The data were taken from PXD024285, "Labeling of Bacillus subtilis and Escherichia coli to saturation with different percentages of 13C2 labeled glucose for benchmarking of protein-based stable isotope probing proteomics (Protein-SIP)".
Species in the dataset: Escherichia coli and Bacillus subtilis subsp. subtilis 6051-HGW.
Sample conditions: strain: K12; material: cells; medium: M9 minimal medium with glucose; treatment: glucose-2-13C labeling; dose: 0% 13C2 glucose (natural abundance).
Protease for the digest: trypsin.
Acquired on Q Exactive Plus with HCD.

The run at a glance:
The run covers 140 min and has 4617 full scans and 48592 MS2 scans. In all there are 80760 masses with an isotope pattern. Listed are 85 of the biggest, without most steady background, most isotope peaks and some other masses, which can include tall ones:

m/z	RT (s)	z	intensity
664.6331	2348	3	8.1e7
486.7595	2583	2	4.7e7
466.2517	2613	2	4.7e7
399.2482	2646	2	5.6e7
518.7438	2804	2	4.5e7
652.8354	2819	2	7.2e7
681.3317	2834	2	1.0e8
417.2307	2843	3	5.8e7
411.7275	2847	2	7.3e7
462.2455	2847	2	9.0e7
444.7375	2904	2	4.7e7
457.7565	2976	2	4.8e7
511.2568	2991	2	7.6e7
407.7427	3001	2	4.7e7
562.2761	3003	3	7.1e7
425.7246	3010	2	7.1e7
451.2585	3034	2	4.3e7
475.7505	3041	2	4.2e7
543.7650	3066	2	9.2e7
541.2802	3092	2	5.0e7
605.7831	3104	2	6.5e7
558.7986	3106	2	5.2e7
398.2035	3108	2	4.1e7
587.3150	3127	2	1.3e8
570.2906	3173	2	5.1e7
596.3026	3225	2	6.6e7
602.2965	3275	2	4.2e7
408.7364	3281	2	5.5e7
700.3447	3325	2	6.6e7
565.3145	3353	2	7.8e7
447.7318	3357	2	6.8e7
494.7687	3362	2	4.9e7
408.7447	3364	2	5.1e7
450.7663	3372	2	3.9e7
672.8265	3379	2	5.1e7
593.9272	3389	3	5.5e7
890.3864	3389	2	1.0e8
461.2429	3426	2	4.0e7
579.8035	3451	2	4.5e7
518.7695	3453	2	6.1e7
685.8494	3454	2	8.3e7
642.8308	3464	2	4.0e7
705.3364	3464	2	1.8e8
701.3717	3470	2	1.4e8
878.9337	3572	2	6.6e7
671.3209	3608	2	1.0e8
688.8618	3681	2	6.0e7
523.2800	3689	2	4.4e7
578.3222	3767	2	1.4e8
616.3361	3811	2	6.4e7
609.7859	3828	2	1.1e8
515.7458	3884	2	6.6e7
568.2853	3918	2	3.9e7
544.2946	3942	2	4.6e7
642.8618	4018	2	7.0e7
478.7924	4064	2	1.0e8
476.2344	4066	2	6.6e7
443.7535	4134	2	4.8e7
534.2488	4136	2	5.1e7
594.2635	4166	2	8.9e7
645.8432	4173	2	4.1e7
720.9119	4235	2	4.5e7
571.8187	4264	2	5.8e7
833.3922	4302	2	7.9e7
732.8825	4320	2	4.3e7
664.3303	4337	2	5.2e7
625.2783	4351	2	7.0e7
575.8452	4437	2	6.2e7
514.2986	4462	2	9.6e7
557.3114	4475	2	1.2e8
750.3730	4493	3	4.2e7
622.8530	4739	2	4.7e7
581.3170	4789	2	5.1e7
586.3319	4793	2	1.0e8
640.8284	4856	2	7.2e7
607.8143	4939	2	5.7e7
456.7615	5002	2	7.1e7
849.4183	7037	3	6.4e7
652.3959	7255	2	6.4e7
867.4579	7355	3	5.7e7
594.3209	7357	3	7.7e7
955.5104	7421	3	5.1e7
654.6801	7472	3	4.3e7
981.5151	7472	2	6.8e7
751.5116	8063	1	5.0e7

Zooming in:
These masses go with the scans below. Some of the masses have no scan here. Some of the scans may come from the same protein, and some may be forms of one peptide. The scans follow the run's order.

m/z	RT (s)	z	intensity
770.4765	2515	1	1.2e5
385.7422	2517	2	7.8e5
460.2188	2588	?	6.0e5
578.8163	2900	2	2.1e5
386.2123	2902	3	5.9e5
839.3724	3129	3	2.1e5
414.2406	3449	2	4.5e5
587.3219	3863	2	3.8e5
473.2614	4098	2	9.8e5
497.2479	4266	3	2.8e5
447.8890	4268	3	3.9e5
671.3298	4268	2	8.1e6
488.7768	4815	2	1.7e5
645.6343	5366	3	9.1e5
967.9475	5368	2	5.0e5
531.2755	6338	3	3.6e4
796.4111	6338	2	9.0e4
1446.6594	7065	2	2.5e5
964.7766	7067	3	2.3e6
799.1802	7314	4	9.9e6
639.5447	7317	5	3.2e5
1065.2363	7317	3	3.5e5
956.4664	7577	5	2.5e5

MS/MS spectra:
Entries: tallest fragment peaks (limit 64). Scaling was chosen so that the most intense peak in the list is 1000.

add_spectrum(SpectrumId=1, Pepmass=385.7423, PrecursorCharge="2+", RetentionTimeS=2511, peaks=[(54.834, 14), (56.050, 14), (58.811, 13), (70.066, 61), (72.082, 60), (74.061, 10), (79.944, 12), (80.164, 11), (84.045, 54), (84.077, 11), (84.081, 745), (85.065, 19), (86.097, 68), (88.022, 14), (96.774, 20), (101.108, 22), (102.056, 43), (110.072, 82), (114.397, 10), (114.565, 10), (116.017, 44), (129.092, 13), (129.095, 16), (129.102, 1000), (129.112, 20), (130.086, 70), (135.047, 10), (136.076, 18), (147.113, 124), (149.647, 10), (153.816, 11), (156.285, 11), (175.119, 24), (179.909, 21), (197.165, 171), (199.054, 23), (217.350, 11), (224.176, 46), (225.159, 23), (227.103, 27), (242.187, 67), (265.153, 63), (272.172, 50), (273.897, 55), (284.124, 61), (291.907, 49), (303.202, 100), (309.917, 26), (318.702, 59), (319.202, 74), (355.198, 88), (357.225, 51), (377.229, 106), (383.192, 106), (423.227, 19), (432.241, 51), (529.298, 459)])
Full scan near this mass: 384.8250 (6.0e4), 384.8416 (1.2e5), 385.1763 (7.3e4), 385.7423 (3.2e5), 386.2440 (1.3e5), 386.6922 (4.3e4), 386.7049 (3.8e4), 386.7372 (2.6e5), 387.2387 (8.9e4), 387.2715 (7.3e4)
Call: KLPEGVK
Chance of being right: 95%
Competing matches: none close
Ions assigned: 129.102 = y1-H2O, 84.081 = Imm-K-NH3, 529.298 = y5, 147.113 = y1, 377.229 = precursor-NH3++, 383.192 = internal PEGV, 303.202 = y3, 130.086 = y1-NH3, 86.097 = Imm-L/I, 242.187 = b2, 265.153 = y5++, 284.124 = internal PEG, 70.066 = Imm-P, 72.082 = Imm-V, 84.045 = Imm-E-H2O, 432.241 = y4, 224.176 = b2-H2O, 102.056 = Imm-E, 225.159 = b2-NH3, 101.108 = a1

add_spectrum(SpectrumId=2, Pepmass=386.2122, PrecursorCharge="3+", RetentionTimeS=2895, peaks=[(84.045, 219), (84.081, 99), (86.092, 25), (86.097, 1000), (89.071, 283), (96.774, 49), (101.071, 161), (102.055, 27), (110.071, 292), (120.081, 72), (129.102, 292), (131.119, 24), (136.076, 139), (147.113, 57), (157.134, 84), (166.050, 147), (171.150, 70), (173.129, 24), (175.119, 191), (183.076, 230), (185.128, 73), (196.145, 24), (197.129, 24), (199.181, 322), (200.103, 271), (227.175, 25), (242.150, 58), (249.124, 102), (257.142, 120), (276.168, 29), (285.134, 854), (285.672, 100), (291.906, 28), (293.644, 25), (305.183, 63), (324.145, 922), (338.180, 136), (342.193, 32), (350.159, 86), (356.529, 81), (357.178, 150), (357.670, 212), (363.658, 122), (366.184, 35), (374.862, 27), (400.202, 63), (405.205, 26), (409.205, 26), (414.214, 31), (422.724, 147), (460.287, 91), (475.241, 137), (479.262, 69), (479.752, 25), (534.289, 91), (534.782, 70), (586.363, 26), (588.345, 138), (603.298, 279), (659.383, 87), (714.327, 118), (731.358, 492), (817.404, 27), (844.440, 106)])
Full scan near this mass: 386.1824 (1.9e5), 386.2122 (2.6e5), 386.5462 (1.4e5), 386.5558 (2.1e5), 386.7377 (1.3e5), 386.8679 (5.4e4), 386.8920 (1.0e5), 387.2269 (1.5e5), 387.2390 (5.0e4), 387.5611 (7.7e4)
Call: AQIIQQHYR
Chance of being right: 99%
Competing matches: none close
Ions assigned: 86.097 = Imm-L/I, 731.358 = y5, 199.181 = internal II-CO, 110.071 = Imm-H, 603.298 = y4, 200.103 = b2, 183.076 = b2-NH3, 84.045 = Imm-Q-NH3, 357.670 = y5-NH3++, 175.119 = y1, 101.071 = Imm-Q, 422.724 = y6++, 136.076 = Imm-Y, 475.241 = y3, 338.180 = y2, 714.327 = y5-NH3, 844.440 = y6, 534.782 = y8-NH3++, 479.262 = y7++, 242.150 = internal QI, 366.184 = y5++, 414.214 = y6-NH3++, 227.175 = internal II, 293.644 = y4-NH3++

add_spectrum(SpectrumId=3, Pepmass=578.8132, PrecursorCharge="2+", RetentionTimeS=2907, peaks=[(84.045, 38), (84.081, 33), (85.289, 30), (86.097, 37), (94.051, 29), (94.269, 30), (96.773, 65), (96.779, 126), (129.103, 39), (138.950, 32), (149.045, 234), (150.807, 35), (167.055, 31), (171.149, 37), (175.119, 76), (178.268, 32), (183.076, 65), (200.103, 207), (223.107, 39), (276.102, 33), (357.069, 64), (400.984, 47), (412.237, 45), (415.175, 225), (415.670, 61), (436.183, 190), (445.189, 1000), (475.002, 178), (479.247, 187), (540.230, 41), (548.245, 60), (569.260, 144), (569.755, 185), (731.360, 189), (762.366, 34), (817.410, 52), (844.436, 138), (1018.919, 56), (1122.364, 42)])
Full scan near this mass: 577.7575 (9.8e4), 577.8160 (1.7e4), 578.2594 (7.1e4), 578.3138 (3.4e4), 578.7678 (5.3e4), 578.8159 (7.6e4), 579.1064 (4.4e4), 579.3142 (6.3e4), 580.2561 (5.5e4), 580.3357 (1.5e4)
The same neutral mass as scan 2, at another charge and at about the same time. Recurring here: scan 2's b2, y1, y5 and y6.
Call: AQIIQQHYR
Chance of being right: 98%
Competing matches: none close
Ions assigned: 200.103 = b2, 731.360 = y5, 844.436 = y6, 175.119 = y1, 183.076 = b2-NH3, 84.045 = Imm-Q-NH3, 86.097 = Imm-L/I

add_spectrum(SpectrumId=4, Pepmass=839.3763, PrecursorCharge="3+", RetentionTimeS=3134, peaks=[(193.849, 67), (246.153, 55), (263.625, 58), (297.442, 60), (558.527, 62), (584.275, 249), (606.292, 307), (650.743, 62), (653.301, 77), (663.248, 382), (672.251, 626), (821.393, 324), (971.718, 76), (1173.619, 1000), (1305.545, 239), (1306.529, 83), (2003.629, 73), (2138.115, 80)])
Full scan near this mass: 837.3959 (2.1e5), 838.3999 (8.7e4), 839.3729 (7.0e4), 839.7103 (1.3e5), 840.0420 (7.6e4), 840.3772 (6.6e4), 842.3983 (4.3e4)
Call: no peptide assigned

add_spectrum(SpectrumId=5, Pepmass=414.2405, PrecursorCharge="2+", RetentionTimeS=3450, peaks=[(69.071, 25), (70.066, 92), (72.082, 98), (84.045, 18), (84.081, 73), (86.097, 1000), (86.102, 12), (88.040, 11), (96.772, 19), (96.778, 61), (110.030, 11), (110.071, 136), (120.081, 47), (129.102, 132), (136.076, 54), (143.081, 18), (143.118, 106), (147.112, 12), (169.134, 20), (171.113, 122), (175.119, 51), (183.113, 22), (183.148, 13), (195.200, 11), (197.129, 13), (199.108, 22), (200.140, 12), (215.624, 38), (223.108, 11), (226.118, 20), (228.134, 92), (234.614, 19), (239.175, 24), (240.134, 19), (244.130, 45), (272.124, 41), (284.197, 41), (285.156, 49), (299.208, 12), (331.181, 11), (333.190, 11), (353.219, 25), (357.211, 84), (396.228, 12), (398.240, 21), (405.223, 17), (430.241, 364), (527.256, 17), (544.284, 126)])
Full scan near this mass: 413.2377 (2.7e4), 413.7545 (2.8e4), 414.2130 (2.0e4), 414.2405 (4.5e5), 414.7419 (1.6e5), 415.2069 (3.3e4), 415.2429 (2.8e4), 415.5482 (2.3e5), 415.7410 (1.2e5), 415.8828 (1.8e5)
Call: IGLNPTGR
Chance of being right: 95%
Competing matches: none close
Ions assigned: 86.097 = Imm-L/I, 430.241 = y4, 544.284 = y5, 171.113 = b2, 143.118 = a2, 70.066 = Imm-P, 228.134 = internal LN, 175.119 = y1, 285.156 = internal GLN, 284.197 = b3, 215.624 = y4++, 199.108 = internal PT, 398.240 = b4, 527.256 = y5-NH3, 200.140 = internal LN-CO, 333.190 = y3

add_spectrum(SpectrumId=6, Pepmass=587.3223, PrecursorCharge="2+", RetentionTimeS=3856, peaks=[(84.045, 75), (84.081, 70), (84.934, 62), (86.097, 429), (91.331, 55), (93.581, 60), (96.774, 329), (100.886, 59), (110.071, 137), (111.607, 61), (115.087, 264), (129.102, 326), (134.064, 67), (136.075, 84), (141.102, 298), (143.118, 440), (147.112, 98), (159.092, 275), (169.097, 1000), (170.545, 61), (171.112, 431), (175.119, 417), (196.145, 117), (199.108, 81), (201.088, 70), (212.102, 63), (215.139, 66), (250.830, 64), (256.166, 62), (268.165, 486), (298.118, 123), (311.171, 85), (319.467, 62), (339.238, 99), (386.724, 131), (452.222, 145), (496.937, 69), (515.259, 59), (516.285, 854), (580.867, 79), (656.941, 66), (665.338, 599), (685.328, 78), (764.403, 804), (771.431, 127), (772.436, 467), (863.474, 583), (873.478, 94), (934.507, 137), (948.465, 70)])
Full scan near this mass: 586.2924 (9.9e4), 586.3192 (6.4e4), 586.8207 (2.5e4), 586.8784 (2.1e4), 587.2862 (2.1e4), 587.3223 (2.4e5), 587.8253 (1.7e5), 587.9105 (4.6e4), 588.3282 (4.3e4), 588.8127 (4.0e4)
Call: AAPAVVNVYNR
Chance of being right: 99%
Competing matches: none close
Ions assigned: 516.285 = y9++, 764.403 = y6, 665.338 = y5, 863.474 = y7, 268.165 = internal PAV, 175.119 = y1, 115.087 = a2, 452.222 = y3, 934.507 = y8, 311.171 = b4, 136.075 = Imm-Y

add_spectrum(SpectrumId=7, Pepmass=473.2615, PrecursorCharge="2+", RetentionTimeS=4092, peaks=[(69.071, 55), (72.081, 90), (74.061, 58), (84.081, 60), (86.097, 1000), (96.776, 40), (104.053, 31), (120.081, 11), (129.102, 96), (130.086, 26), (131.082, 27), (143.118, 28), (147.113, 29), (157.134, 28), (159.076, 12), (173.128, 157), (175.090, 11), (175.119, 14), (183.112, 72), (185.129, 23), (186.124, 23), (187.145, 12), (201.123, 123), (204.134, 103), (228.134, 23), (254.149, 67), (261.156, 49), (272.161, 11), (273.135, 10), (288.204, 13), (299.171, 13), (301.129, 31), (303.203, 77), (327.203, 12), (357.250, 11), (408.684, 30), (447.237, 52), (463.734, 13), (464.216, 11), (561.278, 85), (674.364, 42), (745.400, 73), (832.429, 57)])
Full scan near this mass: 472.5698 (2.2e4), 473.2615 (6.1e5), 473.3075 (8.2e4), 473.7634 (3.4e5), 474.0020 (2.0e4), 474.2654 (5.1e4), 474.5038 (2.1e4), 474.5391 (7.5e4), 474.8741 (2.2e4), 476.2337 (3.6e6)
Call: ISAINWNK
Chance of being right: 99%
Competing matches: none close
Ions assigned: 86.097 = Imm-L/I, 173.128 = a2, 201.123 = b2, 129.102 = y1-H2O, 561.278 = y4, 745.400 = y6, 183.112 = b2-H2O, 254.149 = b3-H2O, 84.081 = Imm-K-NH3, 832.429 = y7, 447.237 = y3, 261.156 = y2, 674.364 = y5, 301.129 = internal NW, 147.113 = y1, 157.134 = internal AI-CO, 131.082 = internal SA-CO, 130.086 = y1-NH3, 228.134 = internal IN, 185.129 = internal AI, 299.171 = internal AIN, 159.076 = internal SA, 272.161 = b3, 273.135 = internal NW-CO

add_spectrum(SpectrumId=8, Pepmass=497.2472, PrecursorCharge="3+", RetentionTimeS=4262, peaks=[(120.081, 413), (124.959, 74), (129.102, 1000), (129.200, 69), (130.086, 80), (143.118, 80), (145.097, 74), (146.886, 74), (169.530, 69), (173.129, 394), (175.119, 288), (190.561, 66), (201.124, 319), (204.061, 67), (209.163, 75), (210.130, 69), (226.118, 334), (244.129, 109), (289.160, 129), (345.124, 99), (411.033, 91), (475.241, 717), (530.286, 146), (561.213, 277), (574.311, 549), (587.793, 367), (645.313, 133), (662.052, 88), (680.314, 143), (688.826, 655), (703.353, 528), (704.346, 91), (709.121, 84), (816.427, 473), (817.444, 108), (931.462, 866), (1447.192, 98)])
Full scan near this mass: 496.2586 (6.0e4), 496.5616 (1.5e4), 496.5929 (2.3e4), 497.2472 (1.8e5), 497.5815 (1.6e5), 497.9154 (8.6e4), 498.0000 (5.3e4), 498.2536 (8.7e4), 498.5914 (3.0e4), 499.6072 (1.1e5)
Call: ISDDKDLEVWNR
Chance of being right: 99%
Competing matches: none close
Ions assigned: 931.462 = y7, 475.241 = y3, 688.826 = y11++, 574.311 = y4, 703.353 = y5, 816.427 = y6, 173.129 = a2, 587.793 = y9++, 201.124 = b2, 175.119 = y1, 530.286 = y8++, 680.314 = y11-NH3++, 645.313 = y10++, 289.160 = y2, 244.129 = internal DK

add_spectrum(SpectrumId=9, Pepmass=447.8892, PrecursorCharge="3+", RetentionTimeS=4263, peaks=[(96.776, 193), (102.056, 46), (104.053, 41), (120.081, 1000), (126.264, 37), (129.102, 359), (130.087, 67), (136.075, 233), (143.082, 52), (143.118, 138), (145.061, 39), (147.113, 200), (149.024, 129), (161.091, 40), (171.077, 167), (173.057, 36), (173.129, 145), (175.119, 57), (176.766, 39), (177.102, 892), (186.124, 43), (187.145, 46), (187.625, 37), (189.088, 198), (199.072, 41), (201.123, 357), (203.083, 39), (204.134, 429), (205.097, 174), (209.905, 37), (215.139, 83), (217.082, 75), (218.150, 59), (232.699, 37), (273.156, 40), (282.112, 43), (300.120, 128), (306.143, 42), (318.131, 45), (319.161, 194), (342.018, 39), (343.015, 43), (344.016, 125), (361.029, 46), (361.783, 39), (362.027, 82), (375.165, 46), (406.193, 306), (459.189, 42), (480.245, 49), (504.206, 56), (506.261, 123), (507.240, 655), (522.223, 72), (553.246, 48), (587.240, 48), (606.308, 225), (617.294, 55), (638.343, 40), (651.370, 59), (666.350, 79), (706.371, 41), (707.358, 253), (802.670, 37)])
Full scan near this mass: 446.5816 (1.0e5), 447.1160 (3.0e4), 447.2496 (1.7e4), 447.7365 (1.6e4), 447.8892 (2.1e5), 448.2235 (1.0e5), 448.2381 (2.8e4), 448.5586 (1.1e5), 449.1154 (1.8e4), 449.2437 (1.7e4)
Call: GFTSEITVTSN(+0.98)GK
Chance of being right: 99%
Competing matches: none close
Ions assigned: 120.081 = Imm-F, 177.102 = a2, 507.240 = y5, 204.134 = y2, 129.102 = y1-H2O, 201.123 = internal TV, 406.193 = y4, 707.358 = y7, 606.308 = y6, 147.113 = y1, 189.088 = internal TS, 319.161 = y3, 205.097 = b2, 171.077 = internal TS-H2O, 173.129 = internal TV-CO, 300.120 = internal TSE-H2O, 215.139 = internal IT, 217.082 = internal SE, 522.223 = b5, 130.087 = y1-NH3, 504.206 = b5-H2O, 617.294 = b6-H2O, 187.145 = internal IT-CO, 102.056 = Imm-E, 375.165 = b4-H2O, 318.131 = internal TSE, 186.124 = y2-H2O, 306.143 = b3, 199.072 = internal SE-H2O, 161.091 = internal TS-CO, 145.061 = internal N(+0.98)G-CO, 173.057 = internal N(+0.98)G

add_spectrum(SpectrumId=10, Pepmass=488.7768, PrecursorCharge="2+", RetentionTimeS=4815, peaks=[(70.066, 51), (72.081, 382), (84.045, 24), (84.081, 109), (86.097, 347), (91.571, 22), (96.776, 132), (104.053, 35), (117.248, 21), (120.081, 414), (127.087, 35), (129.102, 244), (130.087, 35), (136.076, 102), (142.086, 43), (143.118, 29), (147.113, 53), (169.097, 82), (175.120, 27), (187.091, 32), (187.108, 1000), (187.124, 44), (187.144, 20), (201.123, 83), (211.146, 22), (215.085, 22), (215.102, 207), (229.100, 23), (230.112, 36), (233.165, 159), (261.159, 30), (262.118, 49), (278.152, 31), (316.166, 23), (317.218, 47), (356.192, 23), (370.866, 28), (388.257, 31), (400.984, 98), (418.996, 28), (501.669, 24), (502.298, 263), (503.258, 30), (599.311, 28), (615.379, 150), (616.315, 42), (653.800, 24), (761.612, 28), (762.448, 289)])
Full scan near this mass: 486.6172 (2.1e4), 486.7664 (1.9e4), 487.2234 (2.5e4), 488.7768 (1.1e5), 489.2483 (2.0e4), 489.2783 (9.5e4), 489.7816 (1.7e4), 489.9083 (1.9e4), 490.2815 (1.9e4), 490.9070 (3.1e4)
Call: DVFINAGIK
Chance of being right: 99%
Competing matches: none close
Ions assigned: 187.108 = a2, 120.081 = Imm-F, 72.081 = Imm-V, 86.097 = Imm-L/I, 762.448 = y7, 502.298 = y5, 129.102 = y1-H2O, 215.102 = b2, 233.165 = internal FI-CO, 615.379 = y6, 84.081 = Imm-K-NH3, 147.113 = y1, 317.218 = y3, 130.087 = y1-NH3, 388.257 = y4, 261.159 = internal FI, 356.192 = internal INAG

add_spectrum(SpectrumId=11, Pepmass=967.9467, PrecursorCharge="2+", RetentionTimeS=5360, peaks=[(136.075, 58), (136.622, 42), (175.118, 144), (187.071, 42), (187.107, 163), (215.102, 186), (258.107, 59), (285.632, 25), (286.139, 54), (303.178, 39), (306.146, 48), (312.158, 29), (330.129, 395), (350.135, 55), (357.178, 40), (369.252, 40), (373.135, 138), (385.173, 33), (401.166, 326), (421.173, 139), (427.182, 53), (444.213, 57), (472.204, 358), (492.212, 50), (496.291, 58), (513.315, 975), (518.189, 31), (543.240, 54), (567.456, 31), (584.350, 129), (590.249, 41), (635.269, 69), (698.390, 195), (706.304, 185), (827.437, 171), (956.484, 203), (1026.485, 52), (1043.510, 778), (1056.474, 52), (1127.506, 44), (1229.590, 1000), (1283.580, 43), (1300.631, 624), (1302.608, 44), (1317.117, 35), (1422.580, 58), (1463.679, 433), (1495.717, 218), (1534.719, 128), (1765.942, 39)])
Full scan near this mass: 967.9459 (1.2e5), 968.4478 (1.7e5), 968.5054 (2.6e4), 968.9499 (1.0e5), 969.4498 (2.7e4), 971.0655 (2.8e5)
Call: DVDAAYAWSEENAPLQR
Chance of being right: 99%
Competing matches: none close
Ions assigned: 1229.590 = y10, 513.315 = y4, 1043.510 = y9, 1300.631 = y11, 1463.679 = y12, 330.129 = b3, 472.204 = b5, 401.166 = b4, 956.484 = y8, 698.390 = y6, 215.102 = b2, 706.304 = b7, 827.437 = y7, 187.107 = a2, 175.118 = y1, 421.173 = internal DAAY, 373.135 = internal EEN, 584.350 = y5, 1534.719 = y13, 635.269 = b6, 258.107 = internal DAA, 496.291 = y4-NH3, 1422.580 = b13, 136.075 = Imm-Y, 286.139 = internal VDA, 1026.485 = y9-NH3, 306.146 = internal AAY, 187.071 = internal DA, 357.178 = internal VDAA, 303.178 = y2

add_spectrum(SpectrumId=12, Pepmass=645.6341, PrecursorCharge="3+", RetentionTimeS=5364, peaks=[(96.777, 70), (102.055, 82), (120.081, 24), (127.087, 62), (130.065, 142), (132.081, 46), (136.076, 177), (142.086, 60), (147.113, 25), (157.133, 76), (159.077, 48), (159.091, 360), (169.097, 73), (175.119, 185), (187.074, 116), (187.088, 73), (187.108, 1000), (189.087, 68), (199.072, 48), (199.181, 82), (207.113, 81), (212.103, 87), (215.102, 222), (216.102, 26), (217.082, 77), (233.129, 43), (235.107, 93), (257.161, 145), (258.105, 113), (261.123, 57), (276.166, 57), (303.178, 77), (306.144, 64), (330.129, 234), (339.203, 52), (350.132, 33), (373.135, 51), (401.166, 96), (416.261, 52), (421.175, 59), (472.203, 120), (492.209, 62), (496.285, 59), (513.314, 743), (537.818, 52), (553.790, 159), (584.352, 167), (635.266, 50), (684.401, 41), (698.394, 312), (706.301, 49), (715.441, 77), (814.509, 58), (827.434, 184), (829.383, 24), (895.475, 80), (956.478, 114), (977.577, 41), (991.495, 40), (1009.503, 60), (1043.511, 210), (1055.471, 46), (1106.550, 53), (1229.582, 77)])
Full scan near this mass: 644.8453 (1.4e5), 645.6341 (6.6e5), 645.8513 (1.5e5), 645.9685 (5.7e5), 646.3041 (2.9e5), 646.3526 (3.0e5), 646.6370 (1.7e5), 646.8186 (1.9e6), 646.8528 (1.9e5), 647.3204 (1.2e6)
The same neutral mass as scan 11, at another charge and at about the same time. Shared peaks include scan 11's y2, y4, y5, y6, y7, y8, y9 and y10.
Call: DVDAAYAWSEENAPLQR
Chance of being right: 99%
Competing matches: none close
Ions assigned: 187.108 = a2, 513.314 = y4, 159.091 = Imm-W, 698.394 = y6, 330.129 = b3, 215.102 = b2, 1043.511 = y9, 175.119 = y1, 827.434 = y7, 136.076 = Imm-Y, 584.352 = y5, 257.161 = y4++, 472.203 = b5, 956.478 = y8, 401.166 = b4, 235.107 = internal AY, 102.055 = Imm-E, 207.113 = internal AY-CO, 303.178 = y2, 1229.582 = y10, 217.082 = internal SE, 169.097 = internal AP, 189.087 = internal SE-CO, 306.144 = internal AAY, 496.285 = y4-NH3, 339.203 = internal PLQ, 416.261 = y3, 373.135 = internal EEN, 635.266 = b6, 706.301 = b7, 199.072 = internal SE-H2O

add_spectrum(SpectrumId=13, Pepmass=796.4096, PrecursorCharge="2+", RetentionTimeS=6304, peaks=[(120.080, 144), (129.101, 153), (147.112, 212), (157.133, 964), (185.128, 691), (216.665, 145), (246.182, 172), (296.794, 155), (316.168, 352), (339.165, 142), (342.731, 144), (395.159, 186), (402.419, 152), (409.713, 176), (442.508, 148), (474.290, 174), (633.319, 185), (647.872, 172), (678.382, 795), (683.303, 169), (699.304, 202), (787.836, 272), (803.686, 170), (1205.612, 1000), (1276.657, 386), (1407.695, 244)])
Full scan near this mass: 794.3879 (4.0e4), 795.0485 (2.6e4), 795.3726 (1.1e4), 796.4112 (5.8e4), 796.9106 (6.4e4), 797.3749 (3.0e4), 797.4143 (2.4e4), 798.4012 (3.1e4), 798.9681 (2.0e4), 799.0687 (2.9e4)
Call: ALMAGNEQVGFDLVK
Chance of being right: 99%
Competing matches: none close
Ions assigned: 1205.612 = y11, 157.133 = a2, 678.382 = y6, 185.128 = b2, 1276.657 = y12, 316.168 = b3, 1407.695 = y13, 147.112 = y1, 474.290 = y4, 246.182 = y2, 129.101 = y1-H2O, 120.080 = Imm-F

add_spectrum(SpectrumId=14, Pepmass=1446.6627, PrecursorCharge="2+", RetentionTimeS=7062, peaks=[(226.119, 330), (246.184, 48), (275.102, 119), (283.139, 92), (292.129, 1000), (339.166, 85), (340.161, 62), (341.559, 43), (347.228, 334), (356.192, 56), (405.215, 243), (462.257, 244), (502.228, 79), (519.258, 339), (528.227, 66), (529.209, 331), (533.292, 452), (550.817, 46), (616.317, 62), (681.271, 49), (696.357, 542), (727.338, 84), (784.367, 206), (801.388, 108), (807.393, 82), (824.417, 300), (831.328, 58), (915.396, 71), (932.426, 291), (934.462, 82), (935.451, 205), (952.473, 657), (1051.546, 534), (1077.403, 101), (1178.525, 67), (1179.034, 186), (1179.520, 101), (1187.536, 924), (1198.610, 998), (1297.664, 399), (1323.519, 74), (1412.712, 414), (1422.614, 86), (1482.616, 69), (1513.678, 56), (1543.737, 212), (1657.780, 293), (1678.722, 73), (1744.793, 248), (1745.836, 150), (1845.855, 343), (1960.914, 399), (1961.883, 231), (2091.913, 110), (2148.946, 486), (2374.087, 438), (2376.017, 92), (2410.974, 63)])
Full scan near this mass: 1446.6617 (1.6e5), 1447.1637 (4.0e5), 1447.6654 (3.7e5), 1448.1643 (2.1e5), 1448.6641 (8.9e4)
Call: YQLNPQGMDTSNMDVFVQQYADTVK
Chance of being right: 99%
Competing matches: none close
Ions assigned: 292.129 = b2, 1198.610 = y10, 1187.536 = y21++, 952.473 = y8, 696.357 = y6, 1051.546 = y9, 2148.946 = y19, 533.292 = y5, 2374.087 = y21, 1412.712 = y12, 1297.664 = y11, 1960.914 = y17, 1845.855 = y16, 519.258 = b4, 347.228 = y3, 529.209 = internal PQGMD, 226.119 = internal PQ, 824.417 = y7, 1657.780 = y14, 932.426 = b8, 1744.793 = y15, 462.257 = y4, 405.215 = b3, 1543.737 = y13, 784.367 = b7-NH3, 935.451 = y8-NH3, 1179.034 = y21-NH3++, 275.102 = b2-NH3, 2091.913 = y18, 801.388 = b7, 283.139 = internal PQG, 727.338 = b6-NH3, 934.462 = y8-H2O, 807.393 = y7-NH3, 502.228 = b4-NH3, 915.396 = b8-NH3, 1178.525 = y21-H2O++, 616.317 = b5, 340.161 = internal NPQ, 356.192 = internal QLN, 246.184 = y2

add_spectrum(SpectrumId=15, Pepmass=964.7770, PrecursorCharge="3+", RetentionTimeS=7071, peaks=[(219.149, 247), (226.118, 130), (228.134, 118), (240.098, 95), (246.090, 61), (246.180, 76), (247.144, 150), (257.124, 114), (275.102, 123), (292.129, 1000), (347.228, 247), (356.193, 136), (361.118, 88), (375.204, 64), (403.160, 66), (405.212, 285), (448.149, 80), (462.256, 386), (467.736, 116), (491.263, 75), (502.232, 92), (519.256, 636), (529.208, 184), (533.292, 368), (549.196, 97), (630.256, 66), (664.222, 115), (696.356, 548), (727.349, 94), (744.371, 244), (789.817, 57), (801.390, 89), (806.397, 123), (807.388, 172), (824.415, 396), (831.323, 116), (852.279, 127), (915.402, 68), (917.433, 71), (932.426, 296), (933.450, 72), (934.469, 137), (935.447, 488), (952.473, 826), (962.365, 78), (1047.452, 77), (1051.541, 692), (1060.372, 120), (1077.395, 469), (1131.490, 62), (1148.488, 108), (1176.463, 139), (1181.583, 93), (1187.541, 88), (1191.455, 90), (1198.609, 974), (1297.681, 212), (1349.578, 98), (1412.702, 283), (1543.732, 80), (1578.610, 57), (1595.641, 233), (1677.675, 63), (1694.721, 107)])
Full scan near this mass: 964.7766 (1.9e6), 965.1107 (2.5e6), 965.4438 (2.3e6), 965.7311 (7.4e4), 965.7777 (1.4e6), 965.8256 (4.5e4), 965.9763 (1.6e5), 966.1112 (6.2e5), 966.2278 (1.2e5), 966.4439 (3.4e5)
The same neutral mass as scan 14, in a different charge state and at about the same time. The peaks in common include scan 14's y7, y8, y9, y10, y11, y12, y13 and y21++.
Call: YQLNPQGMDTSNMDVFVQQYADTVK
Chance of being right: 99%
Competing matches: none close
Ions assigned: 292.129 = b2, 1198.609 = y10, 952.473 = y8, 1051.541 = y9, 519.256 = b4, 696.356 = y6, 935.447 = y8-NH3, 824.415 = y7, 462.256 = y4, 533.292 = y5, 932.426 = b8, 405.212 = b3, 1412.702 = y12, 219.149 = internal VF-CO, 347.228 = y3, 744.371 = b6, 1595.641 = b14, 1297.681 = y11, 529.208 = internal PQGMD, 807.388 = y7-NH3, 247.144 = internal VF, 934.469 = y8-H2O, 356.193 = internal QLN, 226.118 = internal PQ, 806.397 = y7-H2O, 275.102 = b2-NH3, 228.134 = internal LN, 467.736 = y8-H2O++, 257.124 = internal QQ, 1694.721 = b15, 1349.578 = b12, 1181.583 = y10-NH3, 502.232 = b4-NH3, 801.390 = b7, 361.118 = internal NMD, 1187.541 = y21++, 1543.732 = y13, 448.149 = internal SNMD, 1047.452 = b9, 246.180 = y2, 491.263 = a4, 915.402 = b8-NH3, 630.256 = internal PQGMDT, 375.204 = internal FVQ, 1677.675 = b15-NH3, 246.090 = internal NM, 1578.610 = b14-NH3

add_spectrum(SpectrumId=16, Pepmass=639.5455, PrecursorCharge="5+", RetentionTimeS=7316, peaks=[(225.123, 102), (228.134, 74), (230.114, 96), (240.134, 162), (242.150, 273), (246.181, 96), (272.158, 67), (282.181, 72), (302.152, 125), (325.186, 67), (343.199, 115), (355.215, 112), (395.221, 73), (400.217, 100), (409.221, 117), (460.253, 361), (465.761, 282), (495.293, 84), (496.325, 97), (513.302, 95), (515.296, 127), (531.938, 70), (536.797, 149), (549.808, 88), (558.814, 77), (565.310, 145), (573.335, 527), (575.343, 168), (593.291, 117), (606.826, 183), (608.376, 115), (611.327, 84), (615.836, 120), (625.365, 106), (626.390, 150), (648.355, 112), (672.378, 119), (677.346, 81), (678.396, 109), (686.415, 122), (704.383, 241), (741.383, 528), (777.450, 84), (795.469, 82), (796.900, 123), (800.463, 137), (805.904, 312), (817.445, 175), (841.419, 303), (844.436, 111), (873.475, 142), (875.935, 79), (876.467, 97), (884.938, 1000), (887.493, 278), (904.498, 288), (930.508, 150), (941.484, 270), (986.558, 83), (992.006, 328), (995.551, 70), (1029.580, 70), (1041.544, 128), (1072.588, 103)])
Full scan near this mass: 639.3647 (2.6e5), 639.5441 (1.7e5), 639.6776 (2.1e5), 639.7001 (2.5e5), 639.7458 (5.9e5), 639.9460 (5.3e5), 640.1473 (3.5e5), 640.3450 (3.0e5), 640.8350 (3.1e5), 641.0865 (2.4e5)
Call: LQTLGLTQGTVVTISAEGEDEQKAVEHLVK
Chance of being right: 99%
Competing matches: none close
Ions assigned: 884.938 = y16++, 741.383 = y13++, 992.006 = y18++, 805.904 = y14++, 841.419 = y15++, 242.150 = b2, 941.484 = y17++, 626.390 = b6, 1041.544 = y19++, 796.900 = y14-H2O++, 608.376 = b6-H2O, 343.199 = b3, 648.355 = y11++, 625.365 = y5, 225.123 = b2-NH3, 400.217 = internal QTLG, 496.325 = y4, 246.181 = y2, 230.114 = internal QT, 513.302 = b5, 495.293 = b5-H2O, 777.450 = y7-H2O, 795.469 = y7, 875.935 = y16-H2O++, 995.551 = b10-H2O, 272.158 = internal TLG, 325.186 = b3-H2O

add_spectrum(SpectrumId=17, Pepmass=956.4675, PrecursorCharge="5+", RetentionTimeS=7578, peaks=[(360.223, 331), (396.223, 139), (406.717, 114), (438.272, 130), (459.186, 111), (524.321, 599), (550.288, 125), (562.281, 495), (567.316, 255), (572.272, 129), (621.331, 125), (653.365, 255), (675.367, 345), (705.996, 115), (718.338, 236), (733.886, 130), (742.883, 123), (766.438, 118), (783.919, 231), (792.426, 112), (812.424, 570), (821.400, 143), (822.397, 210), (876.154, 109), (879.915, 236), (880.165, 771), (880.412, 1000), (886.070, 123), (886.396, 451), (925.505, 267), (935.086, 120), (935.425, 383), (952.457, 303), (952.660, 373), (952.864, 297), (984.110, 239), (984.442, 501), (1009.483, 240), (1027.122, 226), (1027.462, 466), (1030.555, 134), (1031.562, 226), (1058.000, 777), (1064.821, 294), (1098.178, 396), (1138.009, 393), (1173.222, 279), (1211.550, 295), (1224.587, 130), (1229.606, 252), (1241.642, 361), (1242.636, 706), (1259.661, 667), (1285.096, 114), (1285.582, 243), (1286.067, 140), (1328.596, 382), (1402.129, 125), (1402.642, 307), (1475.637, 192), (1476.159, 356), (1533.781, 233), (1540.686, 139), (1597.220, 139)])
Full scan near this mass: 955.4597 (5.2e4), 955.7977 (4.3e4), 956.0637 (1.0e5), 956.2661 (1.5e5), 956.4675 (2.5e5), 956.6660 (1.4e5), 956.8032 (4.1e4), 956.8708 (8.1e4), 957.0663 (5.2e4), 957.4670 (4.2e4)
Call: QYTTLEKPVAGAPQVLEFFSFFC(+57.02)PHC(+57.02)YQFEEVLHISDNVK with an M+3 precursor
Chance of being right: 90%
Competing matches: none close
Ions assigned: 1058.000 = y17++, 1242.636 = b12-NH3, 1259.661 = b12, 812.424 = y7, 984.442 = y23+++ isotope, 562.281 = y5, 1027.462 = y24+++ isotope, 886.396 = y21+++ isotope, 1138.009 = y18++, 935.425 = y22+++ isotope, 1328.596 = y21++, 952.660 = precursor-NH3^5 isotope, 1241.642 = b12-H2O, 675.367 = y6, 360.223 = y3, 1402.642 = y22++ isotope, 952.457 = precursor-NH3^5, 952.864 = precursor-NH3^5 2nd isotope, 1211.550 = y19++, 1064.821 = y25+++, 925.505 = y8, 567.316 = internal PQVLE, 1009.483 = y16++, 984.110 = y23+++, 718.338 = b6-H2O, 783.919 = b15-NH3++, 1027.122 = y24+++, 396.223 = internal APQV, 733.886 = b14-H2O++, 438.272 = internal PQVL, 621.331 = b12-H2O++, 1402.129 = y22++, 886.070 = y21+++, 742.883 = b14++, 935.086 = y22+++, 1285.096 = y20++, 406.717 = y7++, 792.426 = b15++

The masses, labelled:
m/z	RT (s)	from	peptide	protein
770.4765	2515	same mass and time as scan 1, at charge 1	KLPEGVK	dsbA
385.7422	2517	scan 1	KLPEGVK	dsbA
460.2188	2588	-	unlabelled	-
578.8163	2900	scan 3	AQIIQQHYR	nrdF
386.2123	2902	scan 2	AQIIQQHYR	nrdF
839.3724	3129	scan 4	unlabelled	-
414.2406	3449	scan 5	IGLNPTGR	degS
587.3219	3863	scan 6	AAPAVVNVYNR	degS
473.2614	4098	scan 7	ISAINWNK	nrdF
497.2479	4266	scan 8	ISDDKDLEVWNR	nrdF
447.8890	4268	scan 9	GFTSEITVTSN(+0.98)GK	ptsH
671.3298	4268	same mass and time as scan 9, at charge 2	GFTSEITVTSN(+0.98)GK	ptsH
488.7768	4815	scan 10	DVFINAGIK	dsbA
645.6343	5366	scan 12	DVDAAYAWSEENAPLQR	nrdF
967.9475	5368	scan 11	DVDAAYAWSEENAPLQR	nrdF
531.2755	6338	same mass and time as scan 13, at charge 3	ALMAGNEQVGFDLVK	deoC
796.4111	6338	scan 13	ALMAGNEQVGFDLVK	deoC
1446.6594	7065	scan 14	YQLNPQGMDTSNMDVFVQQYADTVK	dsbA
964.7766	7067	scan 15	YQLNPQGMDTSNMDVFVQQYADTVK	dsbA
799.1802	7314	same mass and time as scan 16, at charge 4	LQTLGLTQGTVVTISAEGEDEQKAVEHLVK	ptsH
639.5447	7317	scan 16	LQTLGLTQGTVVTISAEGEDEQKAVEHLVK	ptsH
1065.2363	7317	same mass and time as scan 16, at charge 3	LQTLGLTQGTVVTISAEGEDEQKAVEHLVK	ptsH
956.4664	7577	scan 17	QYTTLEKPVAGAPQVLEFFSFFC(+57.02)PHC(+57.02)YQFEEVLHISDNVK with an M+3 precursor	dsbA

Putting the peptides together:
- Scans 1, 10, 14, 15 and 17: 4 peptides of Thiol:disulfide interchange protein DsbA (dsbA, P0AEG5). These scans cover residues 27-66, 68-74, 129-137 and 178-202 of its 208 residues.
- Scans 2, 3, 7, 8, 11 and 12: 4 peptides of Ribonucleoside-diphosphate reductase 2 subunit beta (nrdF, P37146). These scans cover residues 6-25, 117-133 and 135-143 of its 319 residues.
- Scans 5 and 6: 2 peptides of Serine endoprotease DegS (degS, P0AEE4). These scans cover residues 54-64 and 179-186 of its 355 residues.
- Scans 9 and 16: 2 peptides of Phosphocarrier protein HPr (ptsH, P0AA06). These scans cover residues 28-40 and 50-79 of its 85 residues.